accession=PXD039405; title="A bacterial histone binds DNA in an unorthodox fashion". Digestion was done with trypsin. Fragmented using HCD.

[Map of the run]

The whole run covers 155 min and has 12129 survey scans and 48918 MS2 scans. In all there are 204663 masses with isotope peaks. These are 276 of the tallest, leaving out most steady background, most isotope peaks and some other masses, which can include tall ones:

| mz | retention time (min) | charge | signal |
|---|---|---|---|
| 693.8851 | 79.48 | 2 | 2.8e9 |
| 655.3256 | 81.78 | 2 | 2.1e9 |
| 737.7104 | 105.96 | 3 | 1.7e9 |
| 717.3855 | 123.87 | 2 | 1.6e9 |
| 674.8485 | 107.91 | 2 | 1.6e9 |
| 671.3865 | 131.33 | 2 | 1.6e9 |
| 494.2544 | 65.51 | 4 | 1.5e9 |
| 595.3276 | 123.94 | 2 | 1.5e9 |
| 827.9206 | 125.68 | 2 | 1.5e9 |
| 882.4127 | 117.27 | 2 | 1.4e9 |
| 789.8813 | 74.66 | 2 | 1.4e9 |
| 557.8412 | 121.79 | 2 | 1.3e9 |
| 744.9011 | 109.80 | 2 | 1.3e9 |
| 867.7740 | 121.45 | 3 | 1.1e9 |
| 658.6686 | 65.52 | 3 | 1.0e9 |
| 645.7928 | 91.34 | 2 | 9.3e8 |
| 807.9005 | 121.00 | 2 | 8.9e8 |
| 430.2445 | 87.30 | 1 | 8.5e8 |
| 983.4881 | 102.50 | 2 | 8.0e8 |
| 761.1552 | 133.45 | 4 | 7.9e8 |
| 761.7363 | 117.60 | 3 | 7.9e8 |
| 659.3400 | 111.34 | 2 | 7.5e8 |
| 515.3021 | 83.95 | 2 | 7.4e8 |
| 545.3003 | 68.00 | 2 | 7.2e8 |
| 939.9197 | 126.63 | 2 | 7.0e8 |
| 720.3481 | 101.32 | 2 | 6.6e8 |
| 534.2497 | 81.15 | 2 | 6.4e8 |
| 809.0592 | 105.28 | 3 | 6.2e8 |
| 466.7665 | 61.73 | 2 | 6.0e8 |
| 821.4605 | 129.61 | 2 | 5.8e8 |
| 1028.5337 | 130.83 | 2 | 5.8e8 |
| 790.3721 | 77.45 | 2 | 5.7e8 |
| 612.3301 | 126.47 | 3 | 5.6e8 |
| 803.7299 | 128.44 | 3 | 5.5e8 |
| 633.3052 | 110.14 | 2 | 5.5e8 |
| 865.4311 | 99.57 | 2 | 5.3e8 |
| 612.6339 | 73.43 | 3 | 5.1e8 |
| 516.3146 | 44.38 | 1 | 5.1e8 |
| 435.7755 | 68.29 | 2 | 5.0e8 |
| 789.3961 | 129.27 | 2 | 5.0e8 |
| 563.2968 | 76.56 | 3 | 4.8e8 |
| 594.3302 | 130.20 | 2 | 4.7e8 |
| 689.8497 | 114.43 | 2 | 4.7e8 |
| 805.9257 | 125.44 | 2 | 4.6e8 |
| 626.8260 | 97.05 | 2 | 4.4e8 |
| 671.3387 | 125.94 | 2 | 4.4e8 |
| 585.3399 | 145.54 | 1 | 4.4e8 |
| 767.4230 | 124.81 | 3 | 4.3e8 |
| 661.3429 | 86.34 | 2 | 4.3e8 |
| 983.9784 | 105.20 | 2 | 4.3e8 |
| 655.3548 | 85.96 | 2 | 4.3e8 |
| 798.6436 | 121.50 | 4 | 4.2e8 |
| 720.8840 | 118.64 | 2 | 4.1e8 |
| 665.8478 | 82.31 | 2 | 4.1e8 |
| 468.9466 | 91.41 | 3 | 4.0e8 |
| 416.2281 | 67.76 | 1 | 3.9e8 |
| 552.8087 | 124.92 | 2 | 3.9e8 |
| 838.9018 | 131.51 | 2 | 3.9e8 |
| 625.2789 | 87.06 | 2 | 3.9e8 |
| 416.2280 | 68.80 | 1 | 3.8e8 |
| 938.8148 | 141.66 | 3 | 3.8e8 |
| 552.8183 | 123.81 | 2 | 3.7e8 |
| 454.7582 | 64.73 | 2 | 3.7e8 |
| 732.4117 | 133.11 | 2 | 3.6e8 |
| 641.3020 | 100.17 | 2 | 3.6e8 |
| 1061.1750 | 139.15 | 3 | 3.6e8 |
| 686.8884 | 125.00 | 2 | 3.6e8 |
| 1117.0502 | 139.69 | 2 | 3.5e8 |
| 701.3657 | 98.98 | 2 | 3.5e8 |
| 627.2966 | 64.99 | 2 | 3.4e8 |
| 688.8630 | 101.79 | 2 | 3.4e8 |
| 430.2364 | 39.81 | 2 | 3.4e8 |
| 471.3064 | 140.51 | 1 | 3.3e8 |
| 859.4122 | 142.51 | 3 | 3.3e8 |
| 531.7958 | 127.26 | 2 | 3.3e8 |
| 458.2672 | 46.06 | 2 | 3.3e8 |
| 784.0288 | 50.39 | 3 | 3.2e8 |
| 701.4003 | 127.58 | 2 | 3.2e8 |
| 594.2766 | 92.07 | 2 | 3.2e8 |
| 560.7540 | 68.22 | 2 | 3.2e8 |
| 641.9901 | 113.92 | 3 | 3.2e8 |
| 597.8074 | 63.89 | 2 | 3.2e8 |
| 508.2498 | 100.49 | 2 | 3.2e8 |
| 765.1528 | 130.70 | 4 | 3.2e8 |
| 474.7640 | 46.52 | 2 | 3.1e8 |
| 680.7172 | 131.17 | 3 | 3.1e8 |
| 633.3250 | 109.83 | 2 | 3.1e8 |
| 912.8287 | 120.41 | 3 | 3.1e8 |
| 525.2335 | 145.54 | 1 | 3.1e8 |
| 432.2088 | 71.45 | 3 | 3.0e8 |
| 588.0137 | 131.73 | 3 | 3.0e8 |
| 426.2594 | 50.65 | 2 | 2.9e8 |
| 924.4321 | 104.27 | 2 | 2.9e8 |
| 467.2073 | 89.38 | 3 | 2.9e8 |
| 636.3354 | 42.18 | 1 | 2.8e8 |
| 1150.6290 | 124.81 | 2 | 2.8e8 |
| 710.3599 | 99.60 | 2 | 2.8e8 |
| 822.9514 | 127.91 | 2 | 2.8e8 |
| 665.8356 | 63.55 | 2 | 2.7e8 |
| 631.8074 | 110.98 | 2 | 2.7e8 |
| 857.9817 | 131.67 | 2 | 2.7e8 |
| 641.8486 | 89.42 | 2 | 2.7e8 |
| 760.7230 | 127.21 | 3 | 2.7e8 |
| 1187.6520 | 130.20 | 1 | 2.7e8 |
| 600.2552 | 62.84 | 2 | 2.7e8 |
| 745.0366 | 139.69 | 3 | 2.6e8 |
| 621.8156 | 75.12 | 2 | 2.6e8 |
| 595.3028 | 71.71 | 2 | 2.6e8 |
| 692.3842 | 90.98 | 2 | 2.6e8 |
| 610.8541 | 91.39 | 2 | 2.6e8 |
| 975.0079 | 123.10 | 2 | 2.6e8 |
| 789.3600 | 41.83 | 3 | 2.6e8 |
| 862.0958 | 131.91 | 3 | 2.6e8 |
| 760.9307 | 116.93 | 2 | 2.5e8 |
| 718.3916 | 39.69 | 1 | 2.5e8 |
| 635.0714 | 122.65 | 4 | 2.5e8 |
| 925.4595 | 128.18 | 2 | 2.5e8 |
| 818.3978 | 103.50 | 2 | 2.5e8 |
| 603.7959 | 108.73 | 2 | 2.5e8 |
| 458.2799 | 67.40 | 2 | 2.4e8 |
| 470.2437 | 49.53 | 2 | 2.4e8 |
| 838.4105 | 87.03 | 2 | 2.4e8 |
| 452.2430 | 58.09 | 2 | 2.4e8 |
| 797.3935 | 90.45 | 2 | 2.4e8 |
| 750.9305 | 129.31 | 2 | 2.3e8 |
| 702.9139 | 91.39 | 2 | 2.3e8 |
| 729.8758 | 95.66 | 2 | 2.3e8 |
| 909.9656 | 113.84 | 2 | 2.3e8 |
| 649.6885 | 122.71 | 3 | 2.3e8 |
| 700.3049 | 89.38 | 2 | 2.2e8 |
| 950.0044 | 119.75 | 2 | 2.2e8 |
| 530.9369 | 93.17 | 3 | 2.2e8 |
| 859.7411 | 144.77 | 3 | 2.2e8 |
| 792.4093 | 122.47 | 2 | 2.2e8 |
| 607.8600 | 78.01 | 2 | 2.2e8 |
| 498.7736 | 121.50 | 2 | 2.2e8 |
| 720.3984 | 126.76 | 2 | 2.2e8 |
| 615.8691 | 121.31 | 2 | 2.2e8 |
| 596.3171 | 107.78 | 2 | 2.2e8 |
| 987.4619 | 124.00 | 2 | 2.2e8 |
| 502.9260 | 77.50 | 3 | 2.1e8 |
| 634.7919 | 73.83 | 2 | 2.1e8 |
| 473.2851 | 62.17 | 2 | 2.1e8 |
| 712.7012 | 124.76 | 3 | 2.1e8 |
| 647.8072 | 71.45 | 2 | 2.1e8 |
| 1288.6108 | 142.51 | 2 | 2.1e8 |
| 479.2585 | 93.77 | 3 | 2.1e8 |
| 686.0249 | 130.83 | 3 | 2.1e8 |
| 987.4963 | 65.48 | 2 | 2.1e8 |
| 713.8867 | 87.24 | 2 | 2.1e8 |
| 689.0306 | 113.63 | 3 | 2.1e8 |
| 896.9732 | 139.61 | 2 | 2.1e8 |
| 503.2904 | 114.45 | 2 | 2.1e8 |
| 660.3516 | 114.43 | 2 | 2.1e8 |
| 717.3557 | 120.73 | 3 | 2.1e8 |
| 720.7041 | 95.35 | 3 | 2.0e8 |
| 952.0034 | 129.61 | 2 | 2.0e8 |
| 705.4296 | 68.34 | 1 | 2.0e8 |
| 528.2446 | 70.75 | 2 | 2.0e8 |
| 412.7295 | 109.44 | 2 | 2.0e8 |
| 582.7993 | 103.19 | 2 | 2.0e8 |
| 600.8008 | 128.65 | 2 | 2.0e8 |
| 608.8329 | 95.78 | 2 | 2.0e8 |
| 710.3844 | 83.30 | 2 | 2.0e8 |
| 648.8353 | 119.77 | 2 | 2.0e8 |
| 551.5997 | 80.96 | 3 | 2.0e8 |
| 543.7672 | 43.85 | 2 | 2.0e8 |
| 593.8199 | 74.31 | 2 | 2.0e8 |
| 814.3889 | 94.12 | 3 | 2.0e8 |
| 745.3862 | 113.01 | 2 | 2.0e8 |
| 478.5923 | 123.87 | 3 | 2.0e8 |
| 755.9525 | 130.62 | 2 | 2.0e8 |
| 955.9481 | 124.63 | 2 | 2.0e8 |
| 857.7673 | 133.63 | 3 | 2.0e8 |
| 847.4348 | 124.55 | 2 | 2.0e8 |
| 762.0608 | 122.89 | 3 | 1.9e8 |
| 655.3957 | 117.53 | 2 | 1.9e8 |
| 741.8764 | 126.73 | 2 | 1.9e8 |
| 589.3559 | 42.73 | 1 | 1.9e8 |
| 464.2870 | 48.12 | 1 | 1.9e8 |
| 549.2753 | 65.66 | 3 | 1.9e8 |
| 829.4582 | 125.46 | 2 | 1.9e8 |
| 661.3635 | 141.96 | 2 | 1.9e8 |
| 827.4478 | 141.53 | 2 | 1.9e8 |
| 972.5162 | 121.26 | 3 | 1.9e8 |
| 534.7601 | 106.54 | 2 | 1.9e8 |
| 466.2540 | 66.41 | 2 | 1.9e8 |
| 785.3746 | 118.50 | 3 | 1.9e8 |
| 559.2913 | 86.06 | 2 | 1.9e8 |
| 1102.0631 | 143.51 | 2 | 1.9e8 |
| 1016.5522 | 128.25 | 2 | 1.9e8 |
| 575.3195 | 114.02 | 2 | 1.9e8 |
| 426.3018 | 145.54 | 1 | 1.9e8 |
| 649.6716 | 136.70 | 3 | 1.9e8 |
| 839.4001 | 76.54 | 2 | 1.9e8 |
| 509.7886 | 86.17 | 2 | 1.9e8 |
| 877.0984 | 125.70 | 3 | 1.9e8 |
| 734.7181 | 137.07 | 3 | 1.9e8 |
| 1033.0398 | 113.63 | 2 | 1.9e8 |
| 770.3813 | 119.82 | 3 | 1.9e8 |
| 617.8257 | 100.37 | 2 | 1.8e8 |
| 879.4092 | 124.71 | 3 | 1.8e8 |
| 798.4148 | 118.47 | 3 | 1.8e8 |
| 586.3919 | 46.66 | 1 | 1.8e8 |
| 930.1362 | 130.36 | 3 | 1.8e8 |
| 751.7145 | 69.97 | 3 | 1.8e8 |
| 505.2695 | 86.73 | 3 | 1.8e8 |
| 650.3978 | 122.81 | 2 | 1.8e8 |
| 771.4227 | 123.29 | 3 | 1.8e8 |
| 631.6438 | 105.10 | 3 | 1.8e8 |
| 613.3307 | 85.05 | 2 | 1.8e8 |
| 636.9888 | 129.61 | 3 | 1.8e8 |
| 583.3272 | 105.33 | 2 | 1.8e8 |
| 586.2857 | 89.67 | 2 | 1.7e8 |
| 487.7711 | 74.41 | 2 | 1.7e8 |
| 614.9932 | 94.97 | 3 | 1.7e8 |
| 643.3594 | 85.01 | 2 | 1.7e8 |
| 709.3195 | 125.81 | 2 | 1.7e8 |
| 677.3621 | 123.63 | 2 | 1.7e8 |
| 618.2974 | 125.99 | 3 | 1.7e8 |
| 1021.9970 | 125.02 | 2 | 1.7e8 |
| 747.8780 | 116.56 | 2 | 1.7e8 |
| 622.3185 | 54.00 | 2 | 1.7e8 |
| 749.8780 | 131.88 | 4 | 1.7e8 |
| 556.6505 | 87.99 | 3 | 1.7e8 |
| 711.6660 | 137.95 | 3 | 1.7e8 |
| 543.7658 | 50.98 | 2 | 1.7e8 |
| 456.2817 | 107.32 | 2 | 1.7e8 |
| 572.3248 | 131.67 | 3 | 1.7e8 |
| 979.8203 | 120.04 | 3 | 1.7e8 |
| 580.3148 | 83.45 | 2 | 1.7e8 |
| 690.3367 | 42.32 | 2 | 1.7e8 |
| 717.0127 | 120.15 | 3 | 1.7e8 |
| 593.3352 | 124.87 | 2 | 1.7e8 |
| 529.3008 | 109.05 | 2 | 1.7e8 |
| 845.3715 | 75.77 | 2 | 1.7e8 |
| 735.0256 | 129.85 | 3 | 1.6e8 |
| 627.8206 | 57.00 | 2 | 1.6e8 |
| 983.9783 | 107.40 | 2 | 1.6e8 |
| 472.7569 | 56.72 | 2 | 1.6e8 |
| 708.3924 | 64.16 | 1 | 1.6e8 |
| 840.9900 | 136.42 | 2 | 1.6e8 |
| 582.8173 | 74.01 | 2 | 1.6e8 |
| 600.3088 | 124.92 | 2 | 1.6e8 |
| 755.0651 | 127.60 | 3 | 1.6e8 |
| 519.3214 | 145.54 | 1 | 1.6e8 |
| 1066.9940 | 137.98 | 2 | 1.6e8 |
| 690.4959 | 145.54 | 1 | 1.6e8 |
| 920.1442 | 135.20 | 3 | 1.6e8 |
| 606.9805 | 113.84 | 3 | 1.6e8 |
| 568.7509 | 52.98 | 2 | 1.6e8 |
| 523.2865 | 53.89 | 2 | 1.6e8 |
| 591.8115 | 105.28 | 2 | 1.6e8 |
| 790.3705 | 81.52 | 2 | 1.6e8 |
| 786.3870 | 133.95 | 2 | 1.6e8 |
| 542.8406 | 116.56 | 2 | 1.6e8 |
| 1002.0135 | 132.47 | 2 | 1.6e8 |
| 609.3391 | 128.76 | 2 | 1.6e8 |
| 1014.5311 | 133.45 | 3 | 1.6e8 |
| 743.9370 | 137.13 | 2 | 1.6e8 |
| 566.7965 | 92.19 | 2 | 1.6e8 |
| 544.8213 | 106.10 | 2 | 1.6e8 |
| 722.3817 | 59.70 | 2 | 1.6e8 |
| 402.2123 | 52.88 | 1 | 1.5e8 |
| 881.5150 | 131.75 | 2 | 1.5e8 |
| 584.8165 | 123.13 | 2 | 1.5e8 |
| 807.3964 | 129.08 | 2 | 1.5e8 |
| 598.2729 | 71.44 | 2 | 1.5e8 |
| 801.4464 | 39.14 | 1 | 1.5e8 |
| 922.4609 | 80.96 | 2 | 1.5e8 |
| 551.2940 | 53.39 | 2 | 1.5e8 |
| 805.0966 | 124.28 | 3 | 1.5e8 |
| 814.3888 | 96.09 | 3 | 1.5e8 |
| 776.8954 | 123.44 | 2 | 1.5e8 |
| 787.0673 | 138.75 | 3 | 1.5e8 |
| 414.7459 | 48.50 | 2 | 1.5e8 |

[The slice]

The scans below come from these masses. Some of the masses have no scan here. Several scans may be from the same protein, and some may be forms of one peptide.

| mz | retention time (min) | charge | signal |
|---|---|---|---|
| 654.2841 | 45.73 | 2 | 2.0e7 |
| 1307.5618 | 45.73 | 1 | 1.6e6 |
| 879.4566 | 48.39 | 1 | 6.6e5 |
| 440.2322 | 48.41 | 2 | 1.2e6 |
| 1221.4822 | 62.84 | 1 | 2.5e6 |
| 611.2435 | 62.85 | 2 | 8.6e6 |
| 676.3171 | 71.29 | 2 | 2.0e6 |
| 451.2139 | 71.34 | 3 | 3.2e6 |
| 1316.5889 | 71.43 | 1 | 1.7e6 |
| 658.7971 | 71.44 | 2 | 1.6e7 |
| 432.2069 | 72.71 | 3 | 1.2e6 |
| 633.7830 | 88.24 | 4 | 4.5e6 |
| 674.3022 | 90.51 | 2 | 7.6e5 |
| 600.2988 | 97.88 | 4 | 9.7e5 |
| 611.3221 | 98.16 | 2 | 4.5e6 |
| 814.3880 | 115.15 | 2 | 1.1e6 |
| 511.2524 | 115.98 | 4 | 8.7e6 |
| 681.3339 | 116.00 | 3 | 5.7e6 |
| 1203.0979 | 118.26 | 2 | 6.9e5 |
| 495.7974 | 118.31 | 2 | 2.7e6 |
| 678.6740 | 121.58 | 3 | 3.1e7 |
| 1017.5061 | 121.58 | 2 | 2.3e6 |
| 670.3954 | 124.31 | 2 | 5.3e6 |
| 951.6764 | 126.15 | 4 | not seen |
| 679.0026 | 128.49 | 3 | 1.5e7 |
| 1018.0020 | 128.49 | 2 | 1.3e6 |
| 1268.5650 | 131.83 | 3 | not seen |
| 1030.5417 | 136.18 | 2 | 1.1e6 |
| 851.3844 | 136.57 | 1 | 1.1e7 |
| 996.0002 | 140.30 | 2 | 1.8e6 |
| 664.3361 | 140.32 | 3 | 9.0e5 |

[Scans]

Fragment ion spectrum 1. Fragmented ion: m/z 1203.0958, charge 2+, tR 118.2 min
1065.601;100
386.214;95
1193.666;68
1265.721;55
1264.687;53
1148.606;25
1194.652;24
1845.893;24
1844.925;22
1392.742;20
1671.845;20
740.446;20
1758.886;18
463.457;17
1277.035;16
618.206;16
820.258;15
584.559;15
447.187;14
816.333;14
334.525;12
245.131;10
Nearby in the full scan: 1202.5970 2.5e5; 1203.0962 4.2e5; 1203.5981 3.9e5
Best candidate: IMTDVSSDYQAGAPEVQIIPNR selected as M+1 (prob. 0.85)
From: Acriflavin resistance protein (acrF, Q6MPG6)
Ions assigned: y3 at 386.214, y6 at 740.446, y9 at 1065.601, y11 at 1193.666, y12 at 1264.687, y13 at 1392.742, y17 at 1844.925, b2 at 245.131, int. MTDV at 447.187

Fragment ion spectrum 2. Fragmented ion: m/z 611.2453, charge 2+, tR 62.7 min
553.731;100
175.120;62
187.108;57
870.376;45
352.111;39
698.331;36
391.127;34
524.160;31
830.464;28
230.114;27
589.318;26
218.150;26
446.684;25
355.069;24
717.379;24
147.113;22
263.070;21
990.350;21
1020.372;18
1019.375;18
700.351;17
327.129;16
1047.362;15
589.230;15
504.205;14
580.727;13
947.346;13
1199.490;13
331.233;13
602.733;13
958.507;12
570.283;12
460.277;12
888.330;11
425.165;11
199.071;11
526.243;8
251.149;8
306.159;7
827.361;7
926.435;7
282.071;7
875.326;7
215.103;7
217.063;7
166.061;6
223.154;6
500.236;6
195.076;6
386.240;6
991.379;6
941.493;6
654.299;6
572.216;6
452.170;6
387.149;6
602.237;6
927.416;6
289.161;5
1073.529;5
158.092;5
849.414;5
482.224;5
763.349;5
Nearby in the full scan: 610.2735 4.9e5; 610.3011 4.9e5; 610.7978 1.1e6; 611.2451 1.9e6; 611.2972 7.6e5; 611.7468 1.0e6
Best candidate: DVDGDQTYMR with a sodium ion in place of a proton (+21.982 Da) (unlocalised) (prob. 0.90)
From: Outer membrane porin C (ompC, P06996, Escherichia coli)
Ions assigned: y1 at 175.120, y2 at 306.159, y5 at 698.331, y7 at 870.376, y9²⁺ at 553.731, b2 at 215.103, b3 at 352.111, b5 at 524.160, b9 at 1047.362, y1-NH3 at 158.092, y8-NH3 at 990.350, b4-H2O at 391.127, a2 at 187.108, a9 at 1019.375, prec-H2O²⁺ at 602.237, prec-NH3²⁺ at 602.733, int. QT at 230.114, a9+i at 1020.372

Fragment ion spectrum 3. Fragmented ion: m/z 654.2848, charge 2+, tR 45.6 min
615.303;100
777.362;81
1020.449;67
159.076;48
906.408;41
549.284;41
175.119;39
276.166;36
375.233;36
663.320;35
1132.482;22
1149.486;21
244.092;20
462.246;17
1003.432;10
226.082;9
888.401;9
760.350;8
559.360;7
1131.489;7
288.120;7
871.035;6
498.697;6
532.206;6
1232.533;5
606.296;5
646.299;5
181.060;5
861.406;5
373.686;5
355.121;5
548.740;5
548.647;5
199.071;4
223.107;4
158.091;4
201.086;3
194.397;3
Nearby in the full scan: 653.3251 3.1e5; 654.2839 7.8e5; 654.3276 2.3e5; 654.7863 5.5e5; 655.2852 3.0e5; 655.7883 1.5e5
Best candidate: SAENENNSWTR (prob. 0.99)
From: Outer membrane porin C (ompC, P06996, Escherichia coli)
Ions assigned: y1 at 175.119, y2 at 276.166, y3 at 462.246, y4 at 549.284, y5 at 663.320, y6 at 777.362, y7 at 906.408, y8 at 1020.449, y9 at 1149.486, b2 at 159.076, b3 at 288.120, y1-NH3 at 158.091, y5-NH3 at 646.299, y7-H2O at 888.401, y8-NH3 at 1003.432, y9-H2O at 1131.489, int. AE at 201.086, int. EN-H2O at 226.082, int. EN at 244.092

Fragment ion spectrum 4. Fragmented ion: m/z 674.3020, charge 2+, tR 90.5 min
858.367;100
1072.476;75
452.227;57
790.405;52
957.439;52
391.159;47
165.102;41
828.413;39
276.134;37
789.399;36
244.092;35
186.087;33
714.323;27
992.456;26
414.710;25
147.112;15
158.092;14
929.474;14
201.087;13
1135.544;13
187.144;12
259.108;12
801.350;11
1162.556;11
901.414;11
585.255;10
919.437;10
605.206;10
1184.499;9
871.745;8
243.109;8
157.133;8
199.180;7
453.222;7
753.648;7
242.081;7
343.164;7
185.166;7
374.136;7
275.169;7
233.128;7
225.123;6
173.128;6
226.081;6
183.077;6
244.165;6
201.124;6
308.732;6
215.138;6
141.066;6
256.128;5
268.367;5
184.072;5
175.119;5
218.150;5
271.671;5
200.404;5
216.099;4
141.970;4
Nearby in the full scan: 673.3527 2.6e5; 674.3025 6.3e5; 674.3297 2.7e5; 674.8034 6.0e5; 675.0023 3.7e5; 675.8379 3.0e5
Best candidate: FQDVGSFD[Carbamidomethyl]YGR (prob. 0.25)
From: Outer membrane porin C (ompC, P06996, Escherichia coli), if the peptide is right
Ions assigned: y1 at 175.119, y5 at 714.323, y6 at 801.350, y7 at 858.367, y8 at 957.439, y9 at 1072.476, b2 at 276.134, b3 at 391.159, y1-NH3 at 158.092, b2-NH3 at 259.108, b3-NH3 at 374.136

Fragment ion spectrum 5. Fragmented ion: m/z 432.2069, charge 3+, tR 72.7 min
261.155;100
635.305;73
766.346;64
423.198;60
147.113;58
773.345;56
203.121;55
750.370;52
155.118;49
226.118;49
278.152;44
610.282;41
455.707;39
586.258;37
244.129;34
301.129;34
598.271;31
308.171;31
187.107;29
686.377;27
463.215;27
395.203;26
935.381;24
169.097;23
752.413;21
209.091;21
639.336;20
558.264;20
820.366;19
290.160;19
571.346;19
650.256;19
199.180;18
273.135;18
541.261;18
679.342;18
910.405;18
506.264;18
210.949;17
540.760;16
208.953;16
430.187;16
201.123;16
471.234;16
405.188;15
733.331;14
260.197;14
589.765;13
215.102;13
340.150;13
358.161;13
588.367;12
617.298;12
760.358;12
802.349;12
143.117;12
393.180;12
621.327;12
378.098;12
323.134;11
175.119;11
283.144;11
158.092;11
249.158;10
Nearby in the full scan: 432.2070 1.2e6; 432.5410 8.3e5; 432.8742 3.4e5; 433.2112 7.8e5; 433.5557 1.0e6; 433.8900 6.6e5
Best candidate: VDGLHYFSDNK (prob. 0.99)
From: Outer membrane porin C (ompC, P06996, Escherichia coli)
Ions assigned: y1 at 147.113, y2 at 261.155, y4 at 463.215, y5 at 610.282, y6 at 773.345, y7 at 910.405, y7²⁺ at 455.707, y9²⁺ at 540.760, y10²⁺ at 598.271, b2 at 215.102, a2 at 187.107, a3 at 244.129, int. GLH at 308.171, int. DGLH at 423.198, int. GLHY at 471.234, y9²⁺+i at 541.261

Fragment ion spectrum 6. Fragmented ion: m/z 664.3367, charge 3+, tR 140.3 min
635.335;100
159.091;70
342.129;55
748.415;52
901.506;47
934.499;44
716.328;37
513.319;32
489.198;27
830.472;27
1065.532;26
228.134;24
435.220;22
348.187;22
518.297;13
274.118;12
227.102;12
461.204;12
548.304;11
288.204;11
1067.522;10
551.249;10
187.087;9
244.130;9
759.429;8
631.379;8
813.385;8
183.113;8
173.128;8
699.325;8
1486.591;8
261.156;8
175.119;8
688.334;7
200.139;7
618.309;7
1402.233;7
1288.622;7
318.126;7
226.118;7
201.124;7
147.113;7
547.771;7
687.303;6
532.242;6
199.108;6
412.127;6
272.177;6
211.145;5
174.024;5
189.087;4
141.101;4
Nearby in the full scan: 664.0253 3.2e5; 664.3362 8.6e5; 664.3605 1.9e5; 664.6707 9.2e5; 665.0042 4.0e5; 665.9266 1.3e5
Best candidate: INPEDFPIMWLSLSSNK (prob. 0.99)
From: Acriflavin resistance protein (acrF, Q6MPG6)
Ions assigned: y1 at 147.113, y2 at 261.156, y3 at 348.187, y4 at 435.220, y5 at 548.304, y6 at 635.335, y7 at 748.415, y8 at 934.499, y9 at 1065.532, b2 at 228.134, b6 at 716.328, b7 at 813.385, y2-NH3 at 244.130, y6-NH3 at 618.309, b5-H2O at 551.249, a2 at 200.139, a6 at 688.334, int. LS-CO at 173.128, int. LS-H2O at 183.113, int. PE-CO at 199.108, int. LS at 201.124, int. PI at 211.145, int. PE at 227.102, int. MW at 318.126, int. PED at 342.129, int. PEDF at 489.198, imm. W at 159.091

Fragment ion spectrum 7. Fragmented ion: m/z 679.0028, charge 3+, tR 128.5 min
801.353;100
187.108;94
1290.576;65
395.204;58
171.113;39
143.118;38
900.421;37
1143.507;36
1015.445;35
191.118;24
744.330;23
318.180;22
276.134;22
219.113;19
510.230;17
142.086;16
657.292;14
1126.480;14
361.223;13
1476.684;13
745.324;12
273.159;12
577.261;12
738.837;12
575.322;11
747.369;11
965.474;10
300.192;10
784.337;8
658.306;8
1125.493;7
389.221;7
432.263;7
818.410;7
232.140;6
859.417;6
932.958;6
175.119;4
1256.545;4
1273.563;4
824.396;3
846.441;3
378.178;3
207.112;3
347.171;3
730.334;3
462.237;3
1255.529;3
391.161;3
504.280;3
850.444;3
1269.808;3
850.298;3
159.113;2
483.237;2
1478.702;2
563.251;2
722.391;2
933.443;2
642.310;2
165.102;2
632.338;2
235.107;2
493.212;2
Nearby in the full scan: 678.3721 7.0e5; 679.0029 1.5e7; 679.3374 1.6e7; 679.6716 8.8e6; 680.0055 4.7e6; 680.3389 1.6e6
Best candidate: VAFAGLK[Carboxymethyl]FQDVGSFDYGR (prob. 0.75)
From: Outer membrane porin C (ompC, P06996, Escherichia coli), if the peptide is right
Ions assigned: y1 at 175.119, y2 at 232.140, y3 at 395.204, y4 at 510.230, y5 at 657.292, y6 at 744.330, y7 at 801.353, y8 at 900.421, y9 at 1015.445, y10 at 1143.507, y11 at 1290.576, y12 at 1476.684, y12²⁺ at 738.837, y15²⁺ at 859.417, y16²⁺ at 932.958, b2 at 171.113, b3 at 318.180, b4 at 389.221, y3-NH3 at 378.178, y10-H2O at 1125.493, y10-NH3 at 1126.480, y10-H2O²⁺ at 563.251, y11-NH3 at 1273.563, y12-NH3²⁺ at 730.334, a2 at 143.118, a4 at 361.223, int. AF-CO at 191.118, int. SF-CO at 207.112, int. AF at 219.113, int. SF at 235.107, int. FQ at 276.134, int. LK[Carboxymethyl] at 300.192, int. AFAG at 347.171, int. FQD at 391.161, int. K[Carboxymethyl]FQ at 462.237, int. GLK[Carboxymethyl]F at 504.280, int. LK[Carboxymethyl]FQ at 575.322, int. K[Carboxymethyl]FQD at 577.261

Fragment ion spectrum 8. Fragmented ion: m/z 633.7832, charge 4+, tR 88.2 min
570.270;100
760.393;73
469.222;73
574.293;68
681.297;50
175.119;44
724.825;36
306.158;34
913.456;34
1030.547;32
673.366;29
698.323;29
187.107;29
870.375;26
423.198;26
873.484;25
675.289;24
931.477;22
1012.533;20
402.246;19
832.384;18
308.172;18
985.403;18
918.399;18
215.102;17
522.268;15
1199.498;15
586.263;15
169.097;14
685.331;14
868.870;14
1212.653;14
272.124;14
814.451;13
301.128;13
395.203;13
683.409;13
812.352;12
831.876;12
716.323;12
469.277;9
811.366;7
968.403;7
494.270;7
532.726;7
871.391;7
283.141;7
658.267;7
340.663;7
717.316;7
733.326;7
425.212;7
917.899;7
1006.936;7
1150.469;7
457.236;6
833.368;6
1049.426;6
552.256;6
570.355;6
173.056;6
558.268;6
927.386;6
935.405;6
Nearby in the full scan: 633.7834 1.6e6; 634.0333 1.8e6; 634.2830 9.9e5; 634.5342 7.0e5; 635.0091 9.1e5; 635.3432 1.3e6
Relative to scan 2, the neutral mass is about 1310.63 Da heavier. The peaks in common include that scan's y1, y2, y5 and y7.
Best candidate: VDGLHYFSDNK[Carbamidomethyl]DVDGDQTYMR (prob. 0.70)
From: Outer membrane porin C (ompC, P06996, Escherichia coli), if the peptide is right
Ions assigned: y1 at 175.119, y2 at 306.158, y3 at 469.222, y4 at 570.270, y5 at 698.323, y7 at 870.375, y8 at 985.403, y10 at 1199.498, b2 at 215.102, b3 at 272.124, b5 at 522.268, b6 at 685.331, b12²⁺ at 724.825, b14²⁺ at 831.876, b16²⁺ at 917.899, y4-H2O at 552.256, y5-NH3 at 681.297, y5-H2O²⁺ at 340.663, a2 at 187.107, a5 at 494.270, int. DG at 173.056, int. HY at 301.128, int. GLH at 308.172, int. DGLH at 423.198, b14²⁺+i at 832.384

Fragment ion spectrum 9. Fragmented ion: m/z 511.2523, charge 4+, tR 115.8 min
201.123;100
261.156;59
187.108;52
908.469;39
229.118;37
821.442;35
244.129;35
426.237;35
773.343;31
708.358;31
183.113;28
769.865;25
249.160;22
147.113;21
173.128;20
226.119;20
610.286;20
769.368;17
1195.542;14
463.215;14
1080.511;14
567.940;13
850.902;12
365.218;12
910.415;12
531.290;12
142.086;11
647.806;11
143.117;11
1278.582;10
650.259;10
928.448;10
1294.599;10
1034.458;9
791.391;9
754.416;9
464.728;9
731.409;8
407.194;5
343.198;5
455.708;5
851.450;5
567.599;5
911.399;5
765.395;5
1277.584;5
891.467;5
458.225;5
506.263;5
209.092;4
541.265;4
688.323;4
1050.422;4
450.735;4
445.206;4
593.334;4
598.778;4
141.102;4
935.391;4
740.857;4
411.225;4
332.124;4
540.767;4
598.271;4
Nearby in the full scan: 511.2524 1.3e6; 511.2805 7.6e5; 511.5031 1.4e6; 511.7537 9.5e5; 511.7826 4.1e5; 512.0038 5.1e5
Compared with scan 5, the neutral mass is about 747.38 Da heavier. Recurring here: that scan's y2, y4, y5, y6, y7, y7²⁺, y9²⁺ and y10²⁺.
Best candidate: LDLYGK[Carboxymethyl]VDGLHYFSDNK (prob. 0.75)
From: Outer membrane porin C (ompC, P06996, Escherichia coli), if the peptide is right
Ions assigned: y1 at 147.113, y2 at 261.156, y4 at 463.215, y5 at 610.286, y6 at 773.343, y7 at 910.415, y7²⁺ at 455.708, y9 at 1080.511, y9²⁺ at 540.767, y10 at 1195.542, y10²⁺ at 598.271, y11 at 1294.599, y11²⁺ at 647.806, y12²⁺ at 740.857, y13²⁺ at 769.368, y14²⁺ at 850.902, y14³⁺ at 567.599, b2 at 229.118, y2-NH3 at 244.129, y4-H2O at 445.206, y11-NH3 at 1277.584, b12-NH3²⁺ at 708.358, a2 at 201.123, int. GK[Carboxymethyl]V at 343.198, int. YGK[Carboxymethyl] at 407.194, int. GK[Carboxymethyl]VD at 458.225, int. YGK[Carboxymethyl]V at 506.263, y9²⁺+i at 541.265, y10²⁺+i at 598.778, y13²⁺+i at 769.865

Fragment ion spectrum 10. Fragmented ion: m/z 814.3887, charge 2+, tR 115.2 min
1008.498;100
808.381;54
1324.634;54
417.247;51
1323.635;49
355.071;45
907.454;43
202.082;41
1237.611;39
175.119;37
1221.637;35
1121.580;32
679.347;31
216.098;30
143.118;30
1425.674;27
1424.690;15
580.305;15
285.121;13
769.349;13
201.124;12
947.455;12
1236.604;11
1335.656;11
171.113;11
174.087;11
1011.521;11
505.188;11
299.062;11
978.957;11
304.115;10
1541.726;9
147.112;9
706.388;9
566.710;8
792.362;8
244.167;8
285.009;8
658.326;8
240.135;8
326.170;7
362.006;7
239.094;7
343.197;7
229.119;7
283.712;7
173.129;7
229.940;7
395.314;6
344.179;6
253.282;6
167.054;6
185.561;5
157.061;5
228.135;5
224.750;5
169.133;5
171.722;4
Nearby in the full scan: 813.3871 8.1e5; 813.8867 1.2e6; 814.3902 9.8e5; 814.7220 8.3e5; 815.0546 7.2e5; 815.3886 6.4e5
Best candidate: NSTSDITVEFDLER selected as M+2 (prob. 0.99)
From: Acriflavin resistance protein (acrF, Q6MPG6)
Ions assigned: y1 at 175.119, y3 at 417.247, y5 at 679.347, y6 at 808.381, y7 at 907.454, y8 at 1008.498, y9 at 1121.580, y10 at 1236.604, y11 at 1323.635, y12 at 1424.690, b2 at 202.082, b5 at 505.188, b3-H2O at 285.121, a2 at 174.087, int. TV-CO at 173.129, int. TV at 201.124, int. DI at 229.119, int. TSD at 304.115, y10+i at 1237.611, y11+i at 1324.634

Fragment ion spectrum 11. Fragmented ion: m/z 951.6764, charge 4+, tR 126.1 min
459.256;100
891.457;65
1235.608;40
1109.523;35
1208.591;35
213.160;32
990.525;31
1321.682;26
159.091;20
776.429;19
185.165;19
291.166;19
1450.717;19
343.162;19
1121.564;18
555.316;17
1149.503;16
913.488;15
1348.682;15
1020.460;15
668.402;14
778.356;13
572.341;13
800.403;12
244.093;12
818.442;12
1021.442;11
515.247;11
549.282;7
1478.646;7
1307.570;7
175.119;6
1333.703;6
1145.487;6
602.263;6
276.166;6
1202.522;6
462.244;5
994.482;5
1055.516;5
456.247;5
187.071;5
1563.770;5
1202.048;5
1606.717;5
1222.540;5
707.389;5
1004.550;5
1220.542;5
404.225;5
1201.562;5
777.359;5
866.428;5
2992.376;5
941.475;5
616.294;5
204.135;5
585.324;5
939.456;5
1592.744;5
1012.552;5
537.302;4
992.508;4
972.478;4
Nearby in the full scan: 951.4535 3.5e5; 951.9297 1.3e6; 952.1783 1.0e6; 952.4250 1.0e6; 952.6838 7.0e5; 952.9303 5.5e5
Compared with scan 3, this peptide measures about 2496.12 Da heavier. Shared peaks include that scan's y1, y2, y3, y4, y6, y8 and y9.
Best candidate: GETQVTDQLTGYGQWEYQIQGNSAENENNSWTR (prob. 0.90)
From: Outer membrane porin C (ompC, P06996, Escherichia coli)
Ions assigned: y1 at 175.119, y2 at 276.166, y3 at 462.244, y4 at 549.282, y6 at 777.359, y8 at 1020.460, y9 at 1149.503, y10 at 1220.542, y11 at 1307.570, y13 at 1478.646, b2 at 187.071, b5 at 515.247, b6 at 616.294, b9 at 972.478, y10-H2O at 1202.522, y10-NH3²⁺ at 602.263, b10-H2O at 1055.516, imm. W at 159.091
Likely also present: VIVDQINMVDGFLPASGK [z=2] - y2 at 204.135, b2 at 213.160, y3 at 291.166, y5 at 459.256, b5 at 555.316, y6 at 572.341, b6 at 668.402, y8 at 776.429, y9 at 891.457, b8 at 913.488, y10 at 990.525, b9 at 1012.552, y11 at 1121.564, y12 at 1235.608

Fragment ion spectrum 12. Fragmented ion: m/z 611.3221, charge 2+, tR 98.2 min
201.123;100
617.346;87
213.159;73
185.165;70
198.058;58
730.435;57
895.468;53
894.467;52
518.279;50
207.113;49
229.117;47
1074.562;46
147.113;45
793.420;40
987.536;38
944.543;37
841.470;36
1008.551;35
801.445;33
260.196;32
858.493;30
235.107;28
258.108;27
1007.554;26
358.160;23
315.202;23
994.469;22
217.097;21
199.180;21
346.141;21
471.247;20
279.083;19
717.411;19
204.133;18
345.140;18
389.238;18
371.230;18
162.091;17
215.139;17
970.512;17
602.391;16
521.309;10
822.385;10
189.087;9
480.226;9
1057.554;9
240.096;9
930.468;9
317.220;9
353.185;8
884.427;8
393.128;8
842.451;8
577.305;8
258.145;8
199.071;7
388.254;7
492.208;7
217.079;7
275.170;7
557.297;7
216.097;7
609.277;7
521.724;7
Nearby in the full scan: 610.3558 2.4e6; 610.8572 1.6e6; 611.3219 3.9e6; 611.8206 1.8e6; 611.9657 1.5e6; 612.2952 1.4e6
Best candidate: FSEQIVEELK (prob. 0.99)
From: Acriflavin resistance protein (acrF, Q6MPG6)
Ions assigned: y1 at 147.113, y2 at 260.196, y3 at 389.238, y4 at 518.279, y5 at 617.346, y6 at 730.435, y7 at 858.493, y8 at 987.536, y9 at 1074.562, b2 at 235.107, b4 at 492.208, y3-H2O at 371.230, y7-NH3 at 841.470, y8-NH3 at 970.512, y9-NH3 at 1057.554, b2-H2O at 217.097, b3-H2O at 346.141, a2 at 207.113, int. SEQ at 345.140, int. VEE at 358.160, int. IVEE at 471.247
Likely also present: VLITGSQGFLGK [z=2] - y2 at 204.133, b2 at 213.159, y3 at 317.220, y5 at 521.309, y8 at 793.420, y9 at 894.467, y10 at 1007.554

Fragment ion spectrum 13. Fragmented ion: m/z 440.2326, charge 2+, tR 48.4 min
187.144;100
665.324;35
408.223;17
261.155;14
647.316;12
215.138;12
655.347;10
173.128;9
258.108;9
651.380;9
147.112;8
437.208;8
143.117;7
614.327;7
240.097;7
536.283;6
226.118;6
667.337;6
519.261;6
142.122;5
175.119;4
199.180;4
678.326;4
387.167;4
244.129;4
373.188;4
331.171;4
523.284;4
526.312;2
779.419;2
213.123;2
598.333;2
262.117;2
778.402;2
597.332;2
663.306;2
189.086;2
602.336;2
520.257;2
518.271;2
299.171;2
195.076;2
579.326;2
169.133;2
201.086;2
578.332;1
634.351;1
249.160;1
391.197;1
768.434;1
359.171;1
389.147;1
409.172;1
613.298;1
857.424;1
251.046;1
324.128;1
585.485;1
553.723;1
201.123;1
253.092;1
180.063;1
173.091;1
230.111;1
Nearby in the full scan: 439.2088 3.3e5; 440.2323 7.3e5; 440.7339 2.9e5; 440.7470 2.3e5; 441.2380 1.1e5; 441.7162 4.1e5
Best candidate: TIEQFNK (prob. 0.99)
From: Acriflavin resistance protein (acrF, Q6MPG6)
Ions assigned: y1 at 147.112, y2 at 261.155, y3 at 408.223, y4 at 536.283, y5 at 665.324, y6 at 778.402, b2 at 215.138, y2-NH3 at 244.129, y3-NH3 at 391.197, y4-H2O at 518.271, y5-H2O at 647.316, a2 at 187.144, int. EQ-CO at 230.111, int. EQ-H2O at 240.097, int. EQ at 258.108, int. FN at 262.117

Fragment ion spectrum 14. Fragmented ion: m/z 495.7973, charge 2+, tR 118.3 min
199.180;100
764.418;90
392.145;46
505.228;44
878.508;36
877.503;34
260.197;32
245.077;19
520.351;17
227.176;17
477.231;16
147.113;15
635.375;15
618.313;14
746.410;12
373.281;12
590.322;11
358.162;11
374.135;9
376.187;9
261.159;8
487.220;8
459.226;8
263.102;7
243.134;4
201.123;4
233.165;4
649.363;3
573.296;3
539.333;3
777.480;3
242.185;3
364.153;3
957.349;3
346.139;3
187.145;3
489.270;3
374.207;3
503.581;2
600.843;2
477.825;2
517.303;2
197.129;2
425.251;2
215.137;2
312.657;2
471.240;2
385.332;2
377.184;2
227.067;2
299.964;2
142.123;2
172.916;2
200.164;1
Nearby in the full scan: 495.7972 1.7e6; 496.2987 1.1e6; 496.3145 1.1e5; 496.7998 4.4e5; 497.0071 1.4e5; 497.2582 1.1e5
Best candidate: IIEDFLLK (prob. 0.99)
From: Acriflavin resistance protein (acrF, Q6MPG6)
Ions assigned: y1 at 147.113, y2 at 260.197, y3 at 373.281, y4 at 520.351, y5 at 635.375, y6 at 764.418, y7 at 877.503, b2 at 227.176, b4 at 471.240, b5 at 618.313, y2-H2O at 242.185, y6-H2O at 746.410, a2 at 199.180, a5 at 590.322, int. IE-CO at 215.137, int. ED-H2O at 227.067, int. FL-CO at 233.165, int. IE at 243.134, int. ED at 245.077, int. FL at 261.159, int. DF at 263.102, int. IED at 358.162, int. EDF-H2O at 374.135, int. DFL at 376.187, int. EDF at 392.145, int. DFLL at 489.270, int. IEDF at 505.228, y7+i at 878.508

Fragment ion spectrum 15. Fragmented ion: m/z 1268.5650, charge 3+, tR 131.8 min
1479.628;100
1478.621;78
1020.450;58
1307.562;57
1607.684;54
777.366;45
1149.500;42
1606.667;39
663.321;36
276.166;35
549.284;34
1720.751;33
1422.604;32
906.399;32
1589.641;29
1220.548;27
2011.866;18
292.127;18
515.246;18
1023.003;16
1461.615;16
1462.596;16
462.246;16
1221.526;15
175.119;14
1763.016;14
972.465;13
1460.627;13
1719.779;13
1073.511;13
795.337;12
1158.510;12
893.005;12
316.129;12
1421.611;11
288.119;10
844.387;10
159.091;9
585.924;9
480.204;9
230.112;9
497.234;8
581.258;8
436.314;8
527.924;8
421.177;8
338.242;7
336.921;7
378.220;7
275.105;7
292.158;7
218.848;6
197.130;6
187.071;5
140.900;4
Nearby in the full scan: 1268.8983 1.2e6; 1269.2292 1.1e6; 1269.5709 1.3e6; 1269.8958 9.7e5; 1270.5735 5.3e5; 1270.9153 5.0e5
Same neutral mass as scan 11, at another charge, but 6 min later. Shared peaks include scan 11's y2, y3, y4, y6, y8, y9, y11 and y13.
Best candidate: GETQVTDQLTGYGQWEYQIQGNSAENENNSWTR (prob. 0.99)
From: Outer membrane porin C (ompC, P06996, Escherichia coli)
Ions assigned: y1 at 175.119, y2 at 276.166, y3 at 462.246, y4 at 549.284, y5 at 663.321, y6 at 777.366, y7 at 906.399, y8 at 1020.450, y9 at 1149.500, y11 at 1307.562, y12 at 1421.611, y13 at 1478.621, y14 at 1606.667, y15 at 1719.779, b2 at 187.071, b3 at 288.119, b5 at 515.246, b9 at 972.465, b10 at 1073.511, y13-H2O at 1460.627, y13-NH3 at 1461.615, y14-NH3 at 1589.641, y14-NH3²⁺ at 795.337, b5-H2O at 497.234, int. TQ at 230.112, int. YQ at 292.127, int. WE at 316.129, imm. W at 159.091, y13+i at 1479.628, y14+i at 1607.684

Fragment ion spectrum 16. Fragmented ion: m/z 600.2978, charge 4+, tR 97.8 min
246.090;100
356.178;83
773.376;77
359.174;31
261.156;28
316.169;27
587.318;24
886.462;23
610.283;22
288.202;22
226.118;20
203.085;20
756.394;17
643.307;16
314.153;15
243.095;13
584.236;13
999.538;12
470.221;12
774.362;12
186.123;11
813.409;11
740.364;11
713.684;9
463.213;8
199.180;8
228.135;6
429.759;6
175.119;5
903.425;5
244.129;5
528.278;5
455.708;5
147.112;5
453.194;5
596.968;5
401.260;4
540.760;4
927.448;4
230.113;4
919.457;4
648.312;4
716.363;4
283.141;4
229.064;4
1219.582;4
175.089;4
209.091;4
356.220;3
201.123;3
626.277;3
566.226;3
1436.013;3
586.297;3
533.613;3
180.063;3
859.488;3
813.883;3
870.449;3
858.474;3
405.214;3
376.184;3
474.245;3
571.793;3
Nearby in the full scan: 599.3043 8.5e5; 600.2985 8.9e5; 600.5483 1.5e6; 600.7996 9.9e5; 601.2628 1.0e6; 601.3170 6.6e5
Relative to scan 5, this peptide measures about 1103.56 Da heavier. Recurring here: scan 5's y1, y2, y4, y5, y7²⁺ and y9²⁺.
Best candidate: DGNKLDLYGKVDGLHYFSDNK (prob. 0.99)
From: Outer membrane porin C (ompC, P06996, Escherichia coli)
Ions assigned: y1 at 147.112, y2 at 261.156, y3 at 376.184, y4 at 463.213, y5 at 610.283, y7²⁺ at 455.708, y9²⁺ at 540.760, y13²⁺ at 740.364, b5 at 528.278, b6 at 643.307, b7 at 756.394, b8 at 919.457, b15²⁺ at 813.409, b16³⁺ at 596.968, y2-NH3 at 244.129, y16-NH3²⁺ at 927.448, b6-NH3 at 626.277

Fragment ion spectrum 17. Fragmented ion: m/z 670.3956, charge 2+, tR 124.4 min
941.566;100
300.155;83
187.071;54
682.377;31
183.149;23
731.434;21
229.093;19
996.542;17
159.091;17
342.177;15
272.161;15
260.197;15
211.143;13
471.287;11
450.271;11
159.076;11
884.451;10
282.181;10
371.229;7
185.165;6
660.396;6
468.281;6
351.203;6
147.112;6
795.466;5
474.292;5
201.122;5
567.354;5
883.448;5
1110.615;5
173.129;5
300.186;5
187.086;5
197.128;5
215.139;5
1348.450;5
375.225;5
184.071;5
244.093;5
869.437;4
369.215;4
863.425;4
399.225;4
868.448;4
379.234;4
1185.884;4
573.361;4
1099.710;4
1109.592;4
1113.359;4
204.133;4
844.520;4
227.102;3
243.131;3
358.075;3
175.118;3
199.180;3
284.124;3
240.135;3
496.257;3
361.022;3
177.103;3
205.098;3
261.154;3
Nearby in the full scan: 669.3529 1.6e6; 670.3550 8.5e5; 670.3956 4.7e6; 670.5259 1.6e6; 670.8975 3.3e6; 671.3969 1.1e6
Best candidate: GELVPIASVVDIK (prob. 0.99)
From: Acriflavin resistance protein (acrF, Q6MPG6)
Ions assigned: y1 at 147.112, y2 at 260.197, y3 at 375.225, y4 at 474.292, y5 at 573.361, y6 at 660.396, y7 at 731.434, y8 at 844.520, y9 at 941.566, y9²⁺ at 471.287, b2 at 187.071, b3 at 300.155, b4 at 399.225, a2 at 159.076, a3 at 272.161, a4 at 371.229, int. PI-CO at 183.149, int. VP at 197.128, int. PI at 211.143, int. PIA at 282.181, int. PIAS at 369.215, int. PIASV at 468.281, int. PIASVV at 567.354

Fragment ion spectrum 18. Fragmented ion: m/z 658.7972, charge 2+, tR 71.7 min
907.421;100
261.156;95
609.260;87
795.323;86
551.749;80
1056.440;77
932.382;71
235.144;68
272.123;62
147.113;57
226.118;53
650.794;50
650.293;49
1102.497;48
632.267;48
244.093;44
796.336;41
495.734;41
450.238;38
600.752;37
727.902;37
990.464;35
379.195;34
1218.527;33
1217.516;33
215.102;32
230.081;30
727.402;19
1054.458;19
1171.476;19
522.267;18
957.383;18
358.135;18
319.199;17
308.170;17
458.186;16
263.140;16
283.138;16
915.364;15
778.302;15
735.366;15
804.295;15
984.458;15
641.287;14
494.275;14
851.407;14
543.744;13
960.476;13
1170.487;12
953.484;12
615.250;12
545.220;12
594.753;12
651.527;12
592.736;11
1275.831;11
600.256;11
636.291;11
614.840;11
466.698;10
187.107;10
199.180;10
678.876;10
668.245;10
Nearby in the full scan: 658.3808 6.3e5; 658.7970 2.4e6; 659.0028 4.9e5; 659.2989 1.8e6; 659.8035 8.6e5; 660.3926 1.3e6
Against scan 5, the neutral mass is about 21.98 Da heavier. Recurring here: scan 5's b2, y1 and y2. Shifted by that mass, divided by the ion's charge: scan 5's y5 to 632.267, y6 to 795.323, y7 to 932.382, y7²⁺ to 466.698, y9²⁺ to 551.749.
Best candidate: VDGLHYFSDNK and a sodium ion in place of a proton (+21.982 Da), position not fixed by the fragments (prob. 0.90)
From: Outer membrane porin C (ompC, P06996, Escherichia coli)
Ions assigned: y1 at 147.113, y2 at 261.156, y5 at 632.267, y6 at 795.323, y7 at 932.382, y7²⁺ at 466.698, y9 at 1102.497, y9²⁺ at 551.749, y10 at 1217.516, y10²⁺ at 609.260, b2 at 215.102, b3 at 272.123, b5 at 522.267, b9 at 1056.440, b10 at 1170.487, y5-NH3 at 615.250, y6-NH3 at 778.302, y7-NH3 at 915.364, y7-NH3²⁺ at 458.186, y10-H2O²⁺ at 600.256, y10-NH3²⁺ at 600.752, a2 at 187.107, a5 at 494.275, prec-NH3²⁺ at 650.293, int. GLH at 308.170, prec-NH3²⁺+i at 650.794, y10+i at 1218.527

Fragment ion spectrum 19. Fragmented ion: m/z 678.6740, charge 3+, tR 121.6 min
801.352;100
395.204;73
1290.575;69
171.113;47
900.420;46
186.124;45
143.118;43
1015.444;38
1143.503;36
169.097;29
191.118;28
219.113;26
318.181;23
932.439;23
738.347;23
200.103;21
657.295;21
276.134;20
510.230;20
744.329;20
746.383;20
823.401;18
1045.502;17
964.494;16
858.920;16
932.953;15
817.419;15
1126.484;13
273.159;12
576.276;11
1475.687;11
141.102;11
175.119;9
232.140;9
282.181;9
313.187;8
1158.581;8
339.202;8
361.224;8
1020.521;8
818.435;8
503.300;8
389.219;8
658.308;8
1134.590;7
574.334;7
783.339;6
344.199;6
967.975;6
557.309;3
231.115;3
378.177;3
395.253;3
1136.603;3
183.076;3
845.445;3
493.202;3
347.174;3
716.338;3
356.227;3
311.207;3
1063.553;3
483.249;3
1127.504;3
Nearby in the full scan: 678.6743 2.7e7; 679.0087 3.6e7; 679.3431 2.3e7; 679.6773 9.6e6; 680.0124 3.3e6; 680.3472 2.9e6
Best candidate: VAFAGLK[Carbamidomethyl]FQDVGSFDYGR (prob. 0.90)
From: Outer membrane porin C (ompC, P06996, Escherichia coli)
Ions assigned: y1 at 175.119, y2 at 232.140, y3 at 395.204, y4 at 510.230, y5 at 657.295, y6 at 744.329, y7 at 801.352, y8 at 900.420, y9 at 1015.444, y10 at 1143.503, y11 at 1290.575, y12 at 1475.687, y12²⁺ at 738.347, y14²⁺ at 823.401, y15²⁺ at 858.920, y17²⁺ at 967.975, b2 at 171.113, b3 at 318.181, b4 at 389.219, b10 at 1134.590, y3-NH3 at 378.177, y4-NH3 at 493.202, y7-H2O at 783.339, y10-NH3 at 1126.484, a2 at 143.118, a4 at 361.224, int. AF-CO at 191.118, int. AF at 219.113, int. FQ at 276.134, int. AFAG at 347.174, int. GLK[Carbamidomethyl] at 356.227, int. GLK[Carbamidomethyl]F at 503.300, int. LK[Carbamidomethyl]FQ at 574.334, int. K[Carbamidomethyl]FQD at 576.276

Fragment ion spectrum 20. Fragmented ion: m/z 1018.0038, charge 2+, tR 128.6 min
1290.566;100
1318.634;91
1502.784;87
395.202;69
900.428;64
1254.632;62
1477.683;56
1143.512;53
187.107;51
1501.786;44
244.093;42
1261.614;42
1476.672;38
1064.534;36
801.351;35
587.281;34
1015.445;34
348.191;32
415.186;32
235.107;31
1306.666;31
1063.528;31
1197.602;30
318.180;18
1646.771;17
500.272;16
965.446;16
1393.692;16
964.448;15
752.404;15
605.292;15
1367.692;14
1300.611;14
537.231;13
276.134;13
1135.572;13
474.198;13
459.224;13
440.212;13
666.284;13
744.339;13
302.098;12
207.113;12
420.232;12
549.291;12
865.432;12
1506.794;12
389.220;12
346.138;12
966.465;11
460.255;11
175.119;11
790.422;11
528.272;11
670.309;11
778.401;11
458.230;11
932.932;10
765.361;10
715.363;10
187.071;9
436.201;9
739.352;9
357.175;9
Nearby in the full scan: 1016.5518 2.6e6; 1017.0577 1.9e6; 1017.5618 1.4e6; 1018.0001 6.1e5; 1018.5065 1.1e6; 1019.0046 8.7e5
Compared with scan 19, the neutral mass is about 0.99 Da heavier. Shared peaks include scan 19's y1, y3, y6, y7, y8, y9, y10 and y11. Moved by the same mass: that scan's b10 to 1135.572, y12 to 1476.672.
Best candidate: VAFAGLK[Carboxymethyl]FQDVGSFDYGR (prob. 0.75)
From: Outer membrane porin C (ompC, P06996, Escherichia coli), if the peptide is right
Ions assigned: y1 at 175.119, y3 at 395.202, y6 at 744.339, y7 at 801.351, y8 at 900.428, y9 at 1015.445, y10 at 1143.512, y11 at 1290.566, y12 at 1476.672, y14 at 1646.771, y16²⁺ at 932.932, b3 at 318.180, b4 at 389.220, b10 at 1135.572, int. FAG at 276.134, y12+i at 1477.683

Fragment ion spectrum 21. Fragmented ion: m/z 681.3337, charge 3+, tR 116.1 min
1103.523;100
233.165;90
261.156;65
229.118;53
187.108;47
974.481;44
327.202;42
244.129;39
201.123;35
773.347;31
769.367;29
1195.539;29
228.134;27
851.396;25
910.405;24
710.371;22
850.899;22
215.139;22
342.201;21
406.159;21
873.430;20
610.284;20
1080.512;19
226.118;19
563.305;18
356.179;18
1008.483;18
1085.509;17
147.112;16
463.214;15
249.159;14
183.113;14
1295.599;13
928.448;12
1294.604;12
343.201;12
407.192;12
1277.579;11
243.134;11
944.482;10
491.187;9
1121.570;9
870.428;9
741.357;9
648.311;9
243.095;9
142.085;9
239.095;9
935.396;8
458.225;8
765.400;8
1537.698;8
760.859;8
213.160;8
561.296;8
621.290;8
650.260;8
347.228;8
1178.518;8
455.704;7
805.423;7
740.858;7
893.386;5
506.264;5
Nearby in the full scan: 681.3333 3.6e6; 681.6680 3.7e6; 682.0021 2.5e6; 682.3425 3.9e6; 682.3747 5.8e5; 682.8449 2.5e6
Relative to scan 16, this peptide measures about 356.18 Da lighter. The peaks in common include that scan's y1, y2, y4, y5 and y7²⁺.
Best candidate: LDLYGK[Carboxymethyl]VDGLHYFSDNK (prob. 0.75)
From: Outer membrane porin C (ompC, P06996, Escherichia coli), if the peptide is right
Ions assigned: y1 at 147.112, y2 at 261.156, y4 at 463.214, y5 at 610.284, y6 at 773.347, y7 at 910.405, y7²⁺ at 455.704, y9 at 1080.512, y10 at 1195.539, y11 at 1294.604, y12²⁺ at 740.858, y13²⁺ at 769.367, y14²⁺ at 850.899, b2 at 229.118, b3 at 342.201, y2-NH3 at 244.129, y7-NH3 at 893.386, y10-NH3 at 1178.518, y11-NH3 at 1277.579, y13-NH3²⁺ at 760.859, b8-H2O at 944.482, a2 at 201.123, int. YGK[Carboxymethyl] at 407.192, int. GK[Carboxymethyl]VD at 458.225, int. YGK[Carboxymethyl]V at 506.264, y12²⁺+i at 741.357, y14²⁺+i at 851.396, y11+i at 1295.599

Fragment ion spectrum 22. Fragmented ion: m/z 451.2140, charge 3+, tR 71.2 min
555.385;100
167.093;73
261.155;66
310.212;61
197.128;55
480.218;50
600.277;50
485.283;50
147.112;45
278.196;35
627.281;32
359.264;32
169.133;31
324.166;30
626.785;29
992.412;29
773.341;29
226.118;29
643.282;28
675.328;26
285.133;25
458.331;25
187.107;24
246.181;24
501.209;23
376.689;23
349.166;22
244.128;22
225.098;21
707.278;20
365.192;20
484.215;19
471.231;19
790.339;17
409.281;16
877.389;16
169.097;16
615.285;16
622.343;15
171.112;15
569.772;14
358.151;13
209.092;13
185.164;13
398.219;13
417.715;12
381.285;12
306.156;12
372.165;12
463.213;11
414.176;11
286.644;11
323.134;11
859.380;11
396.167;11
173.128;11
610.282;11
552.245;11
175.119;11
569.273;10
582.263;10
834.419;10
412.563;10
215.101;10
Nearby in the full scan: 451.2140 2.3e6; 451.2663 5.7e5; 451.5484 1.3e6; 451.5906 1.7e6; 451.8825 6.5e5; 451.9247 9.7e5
Relative to scan 5, the neutral mass is about 57.02 Da heavier. Shared peaks include that scan's b2, y1, y2, y4, y5 and y6. Moved by the same mass, divided by the ion's charge: scan 5's y7²⁺ to 484.215, y9²⁺ to 569.273, y10²⁺ to 626.785.
Best candidate: VDGLH[Carbamidomethyl]YFSDNK (prob. 0.90)
From: Outer membrane porin C (ompC, P06996, Escherichia coli)
Ions assigned: y1 at 147.112, y2 at 261.155, y4 at 463.213, y5 at 610.282, y6 at 773.341, y7²⁺ at 484.215, y9²⁺ at 569.273, y10²⁺ at 626.785, b2 at 215.101, a2 at 187.107, a3 at 244.128, y9²⁺+i at 569.772, y10²⁺+i at 627.281

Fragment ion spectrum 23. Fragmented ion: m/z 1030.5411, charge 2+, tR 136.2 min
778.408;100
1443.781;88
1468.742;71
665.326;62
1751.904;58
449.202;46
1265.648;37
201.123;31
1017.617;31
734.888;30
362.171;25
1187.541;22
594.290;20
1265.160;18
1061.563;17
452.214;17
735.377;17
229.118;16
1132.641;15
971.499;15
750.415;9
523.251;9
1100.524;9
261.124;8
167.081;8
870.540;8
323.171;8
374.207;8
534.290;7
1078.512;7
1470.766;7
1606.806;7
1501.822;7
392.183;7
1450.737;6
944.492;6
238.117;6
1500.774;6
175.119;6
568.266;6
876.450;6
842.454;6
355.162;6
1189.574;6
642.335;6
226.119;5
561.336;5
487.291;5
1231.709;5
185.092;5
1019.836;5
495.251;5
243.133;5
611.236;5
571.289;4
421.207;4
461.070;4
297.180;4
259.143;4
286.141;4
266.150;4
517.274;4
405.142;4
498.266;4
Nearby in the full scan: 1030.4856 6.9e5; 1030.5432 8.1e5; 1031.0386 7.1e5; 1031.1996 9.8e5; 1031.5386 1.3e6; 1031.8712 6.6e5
Best candidate: MGVSELPDVDFPVISISVR (prob. 0.90)
From: Acriflavin resistance protein (acrF, Q6MPG6)
Ions assigned: y1 at 175.119, y5 at 561.336, y8 at 870.540, y9 at 1017.617, y10 at 1132.641, y11 at 1231.709, y13 at 1443.781
Likely also present: DIYGLPPQEAAAIPSVPGTLEESLNHLMK [z=3] - b2 at 229.118, b3 at 392.183, b4 at 449.202, y7 at 842.454, y8 at 971.499, y13 at 1468.742, y16 at 1751.904

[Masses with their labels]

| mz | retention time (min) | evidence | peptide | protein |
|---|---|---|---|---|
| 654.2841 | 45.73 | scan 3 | SAENENNSWTR | ompC |
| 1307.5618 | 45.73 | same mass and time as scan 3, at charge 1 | SAENENNSWTR | ompC |
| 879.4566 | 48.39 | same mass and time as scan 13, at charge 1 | TIEQFNK | acrF |
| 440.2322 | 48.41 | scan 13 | TIEQFNK | acrF |
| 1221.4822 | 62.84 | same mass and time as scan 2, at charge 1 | DVDGDQTYMR with a sodium ion in place of a proton (+21.982 Da) (unlocalised) | ompC |
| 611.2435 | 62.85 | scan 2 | DVDGDQTYMR and a sodium ion in place of a proton (+21.982 Da), position not fixed by the fragments | ompC |
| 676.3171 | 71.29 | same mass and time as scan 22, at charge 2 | VDGLH[Carbamidomethyl]YFSDNK | ompC |
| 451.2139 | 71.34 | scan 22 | VDGLH[Carbamidomethyl]YFSDNK | ompC |
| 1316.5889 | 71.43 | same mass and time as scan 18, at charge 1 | VDGLHYFSDNK, carrying a sodium ion in place of a proton (+21.982 Da) at an undetermined site | ompC |
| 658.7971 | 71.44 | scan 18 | VDGLHYFSDNK plus a sodium ion in place of a proton (+21.982 Da), site not determined | ompC |
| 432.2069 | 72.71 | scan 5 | VDGLHYFSDNK | ompC |
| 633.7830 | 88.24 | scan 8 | VDGLHYFSDNK[Carbamidomethyl]DVDGDQTYMR (uncertain) | ompC, if the peptide is right |
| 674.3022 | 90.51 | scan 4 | FQDVGSFD[Carbamidomethyl]YGR (only a guess) | ompC, if the peptide is right |
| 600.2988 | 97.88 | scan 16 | DGNKLDLYGKVDGLHYFSDNK | ompC |
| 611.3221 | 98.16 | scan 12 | FSEQIVEELK | acrF |
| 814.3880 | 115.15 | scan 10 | NSTSDITVEFDLER selected as M+2 | acrF |
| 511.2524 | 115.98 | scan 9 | LDLYGK[Carboxymethyl]VDGLHYFSDNK (uncertain) | ompC, if the peptide is right |
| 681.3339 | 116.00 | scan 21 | LDLYGK[Carboxymethyl]VDGLHYFSDNK (uncertain) | ompC, if the peptide is right |
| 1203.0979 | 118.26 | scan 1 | IMTDVSSDYQAGAPEVQIIPNR selected as M+1 | acrF |
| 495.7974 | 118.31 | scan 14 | IIEDFLLK | acrF |
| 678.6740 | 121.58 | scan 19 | VAFAGLK[Carbamidomethyl]FQDVGSFDYGR | ompC |
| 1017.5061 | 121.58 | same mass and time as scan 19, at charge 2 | VAFAGLK[Carbamidomethyl]FQDVGSFDYGR | ompC |
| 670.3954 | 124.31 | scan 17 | GELVPIASVVDIK | acrF |
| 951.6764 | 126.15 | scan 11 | GETQVTDQLTGYGQWEYQIQGNSAENENNSWTR | ompC |
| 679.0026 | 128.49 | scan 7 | VAFAGLK[Carboxymethyl]FQDVGSFDYGR (uncertain) | ompC, if the peptide is right |
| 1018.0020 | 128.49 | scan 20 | VAFAGLK[Carboxymethyl]FQDVGSFDYGR (uncertain) | ompC, if the peptide is right |
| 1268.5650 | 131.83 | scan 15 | GETQVTDQLTGYGQWEYQIQGNSAENENNSWTR | ompC |
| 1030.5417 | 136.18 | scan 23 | MGVSELPDVDFPVISISVR | acrF |
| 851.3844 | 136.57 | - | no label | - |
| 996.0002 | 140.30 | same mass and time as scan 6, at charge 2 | INPEDFPIMWLSLSSNK | acrF |
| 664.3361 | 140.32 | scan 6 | INPEDFPIMWLSLSSNK | acrF |

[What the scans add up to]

- Scans 1, 6, 10, 12, 13, 14, 17 and 23: 8 peptides of Acriflavin resistance protein (acrF, Q6MPG6). These scans cover residues 32-50, 86-99, 131-147, 236-242, 583-590, 691-700, 704-725 and 788-800 of its 1032 residues.
- Scans 2, 3, 5, 11, 15, 16, 18, 19 and 22: 6 peptides of Outer membrane porin C (ompC, P06996, Escherichia coli). These scans cover residues 28-58 and 63-113 of its 367 residues. Scans 4, 7, 8, 9, 20 and 21 may belong here too.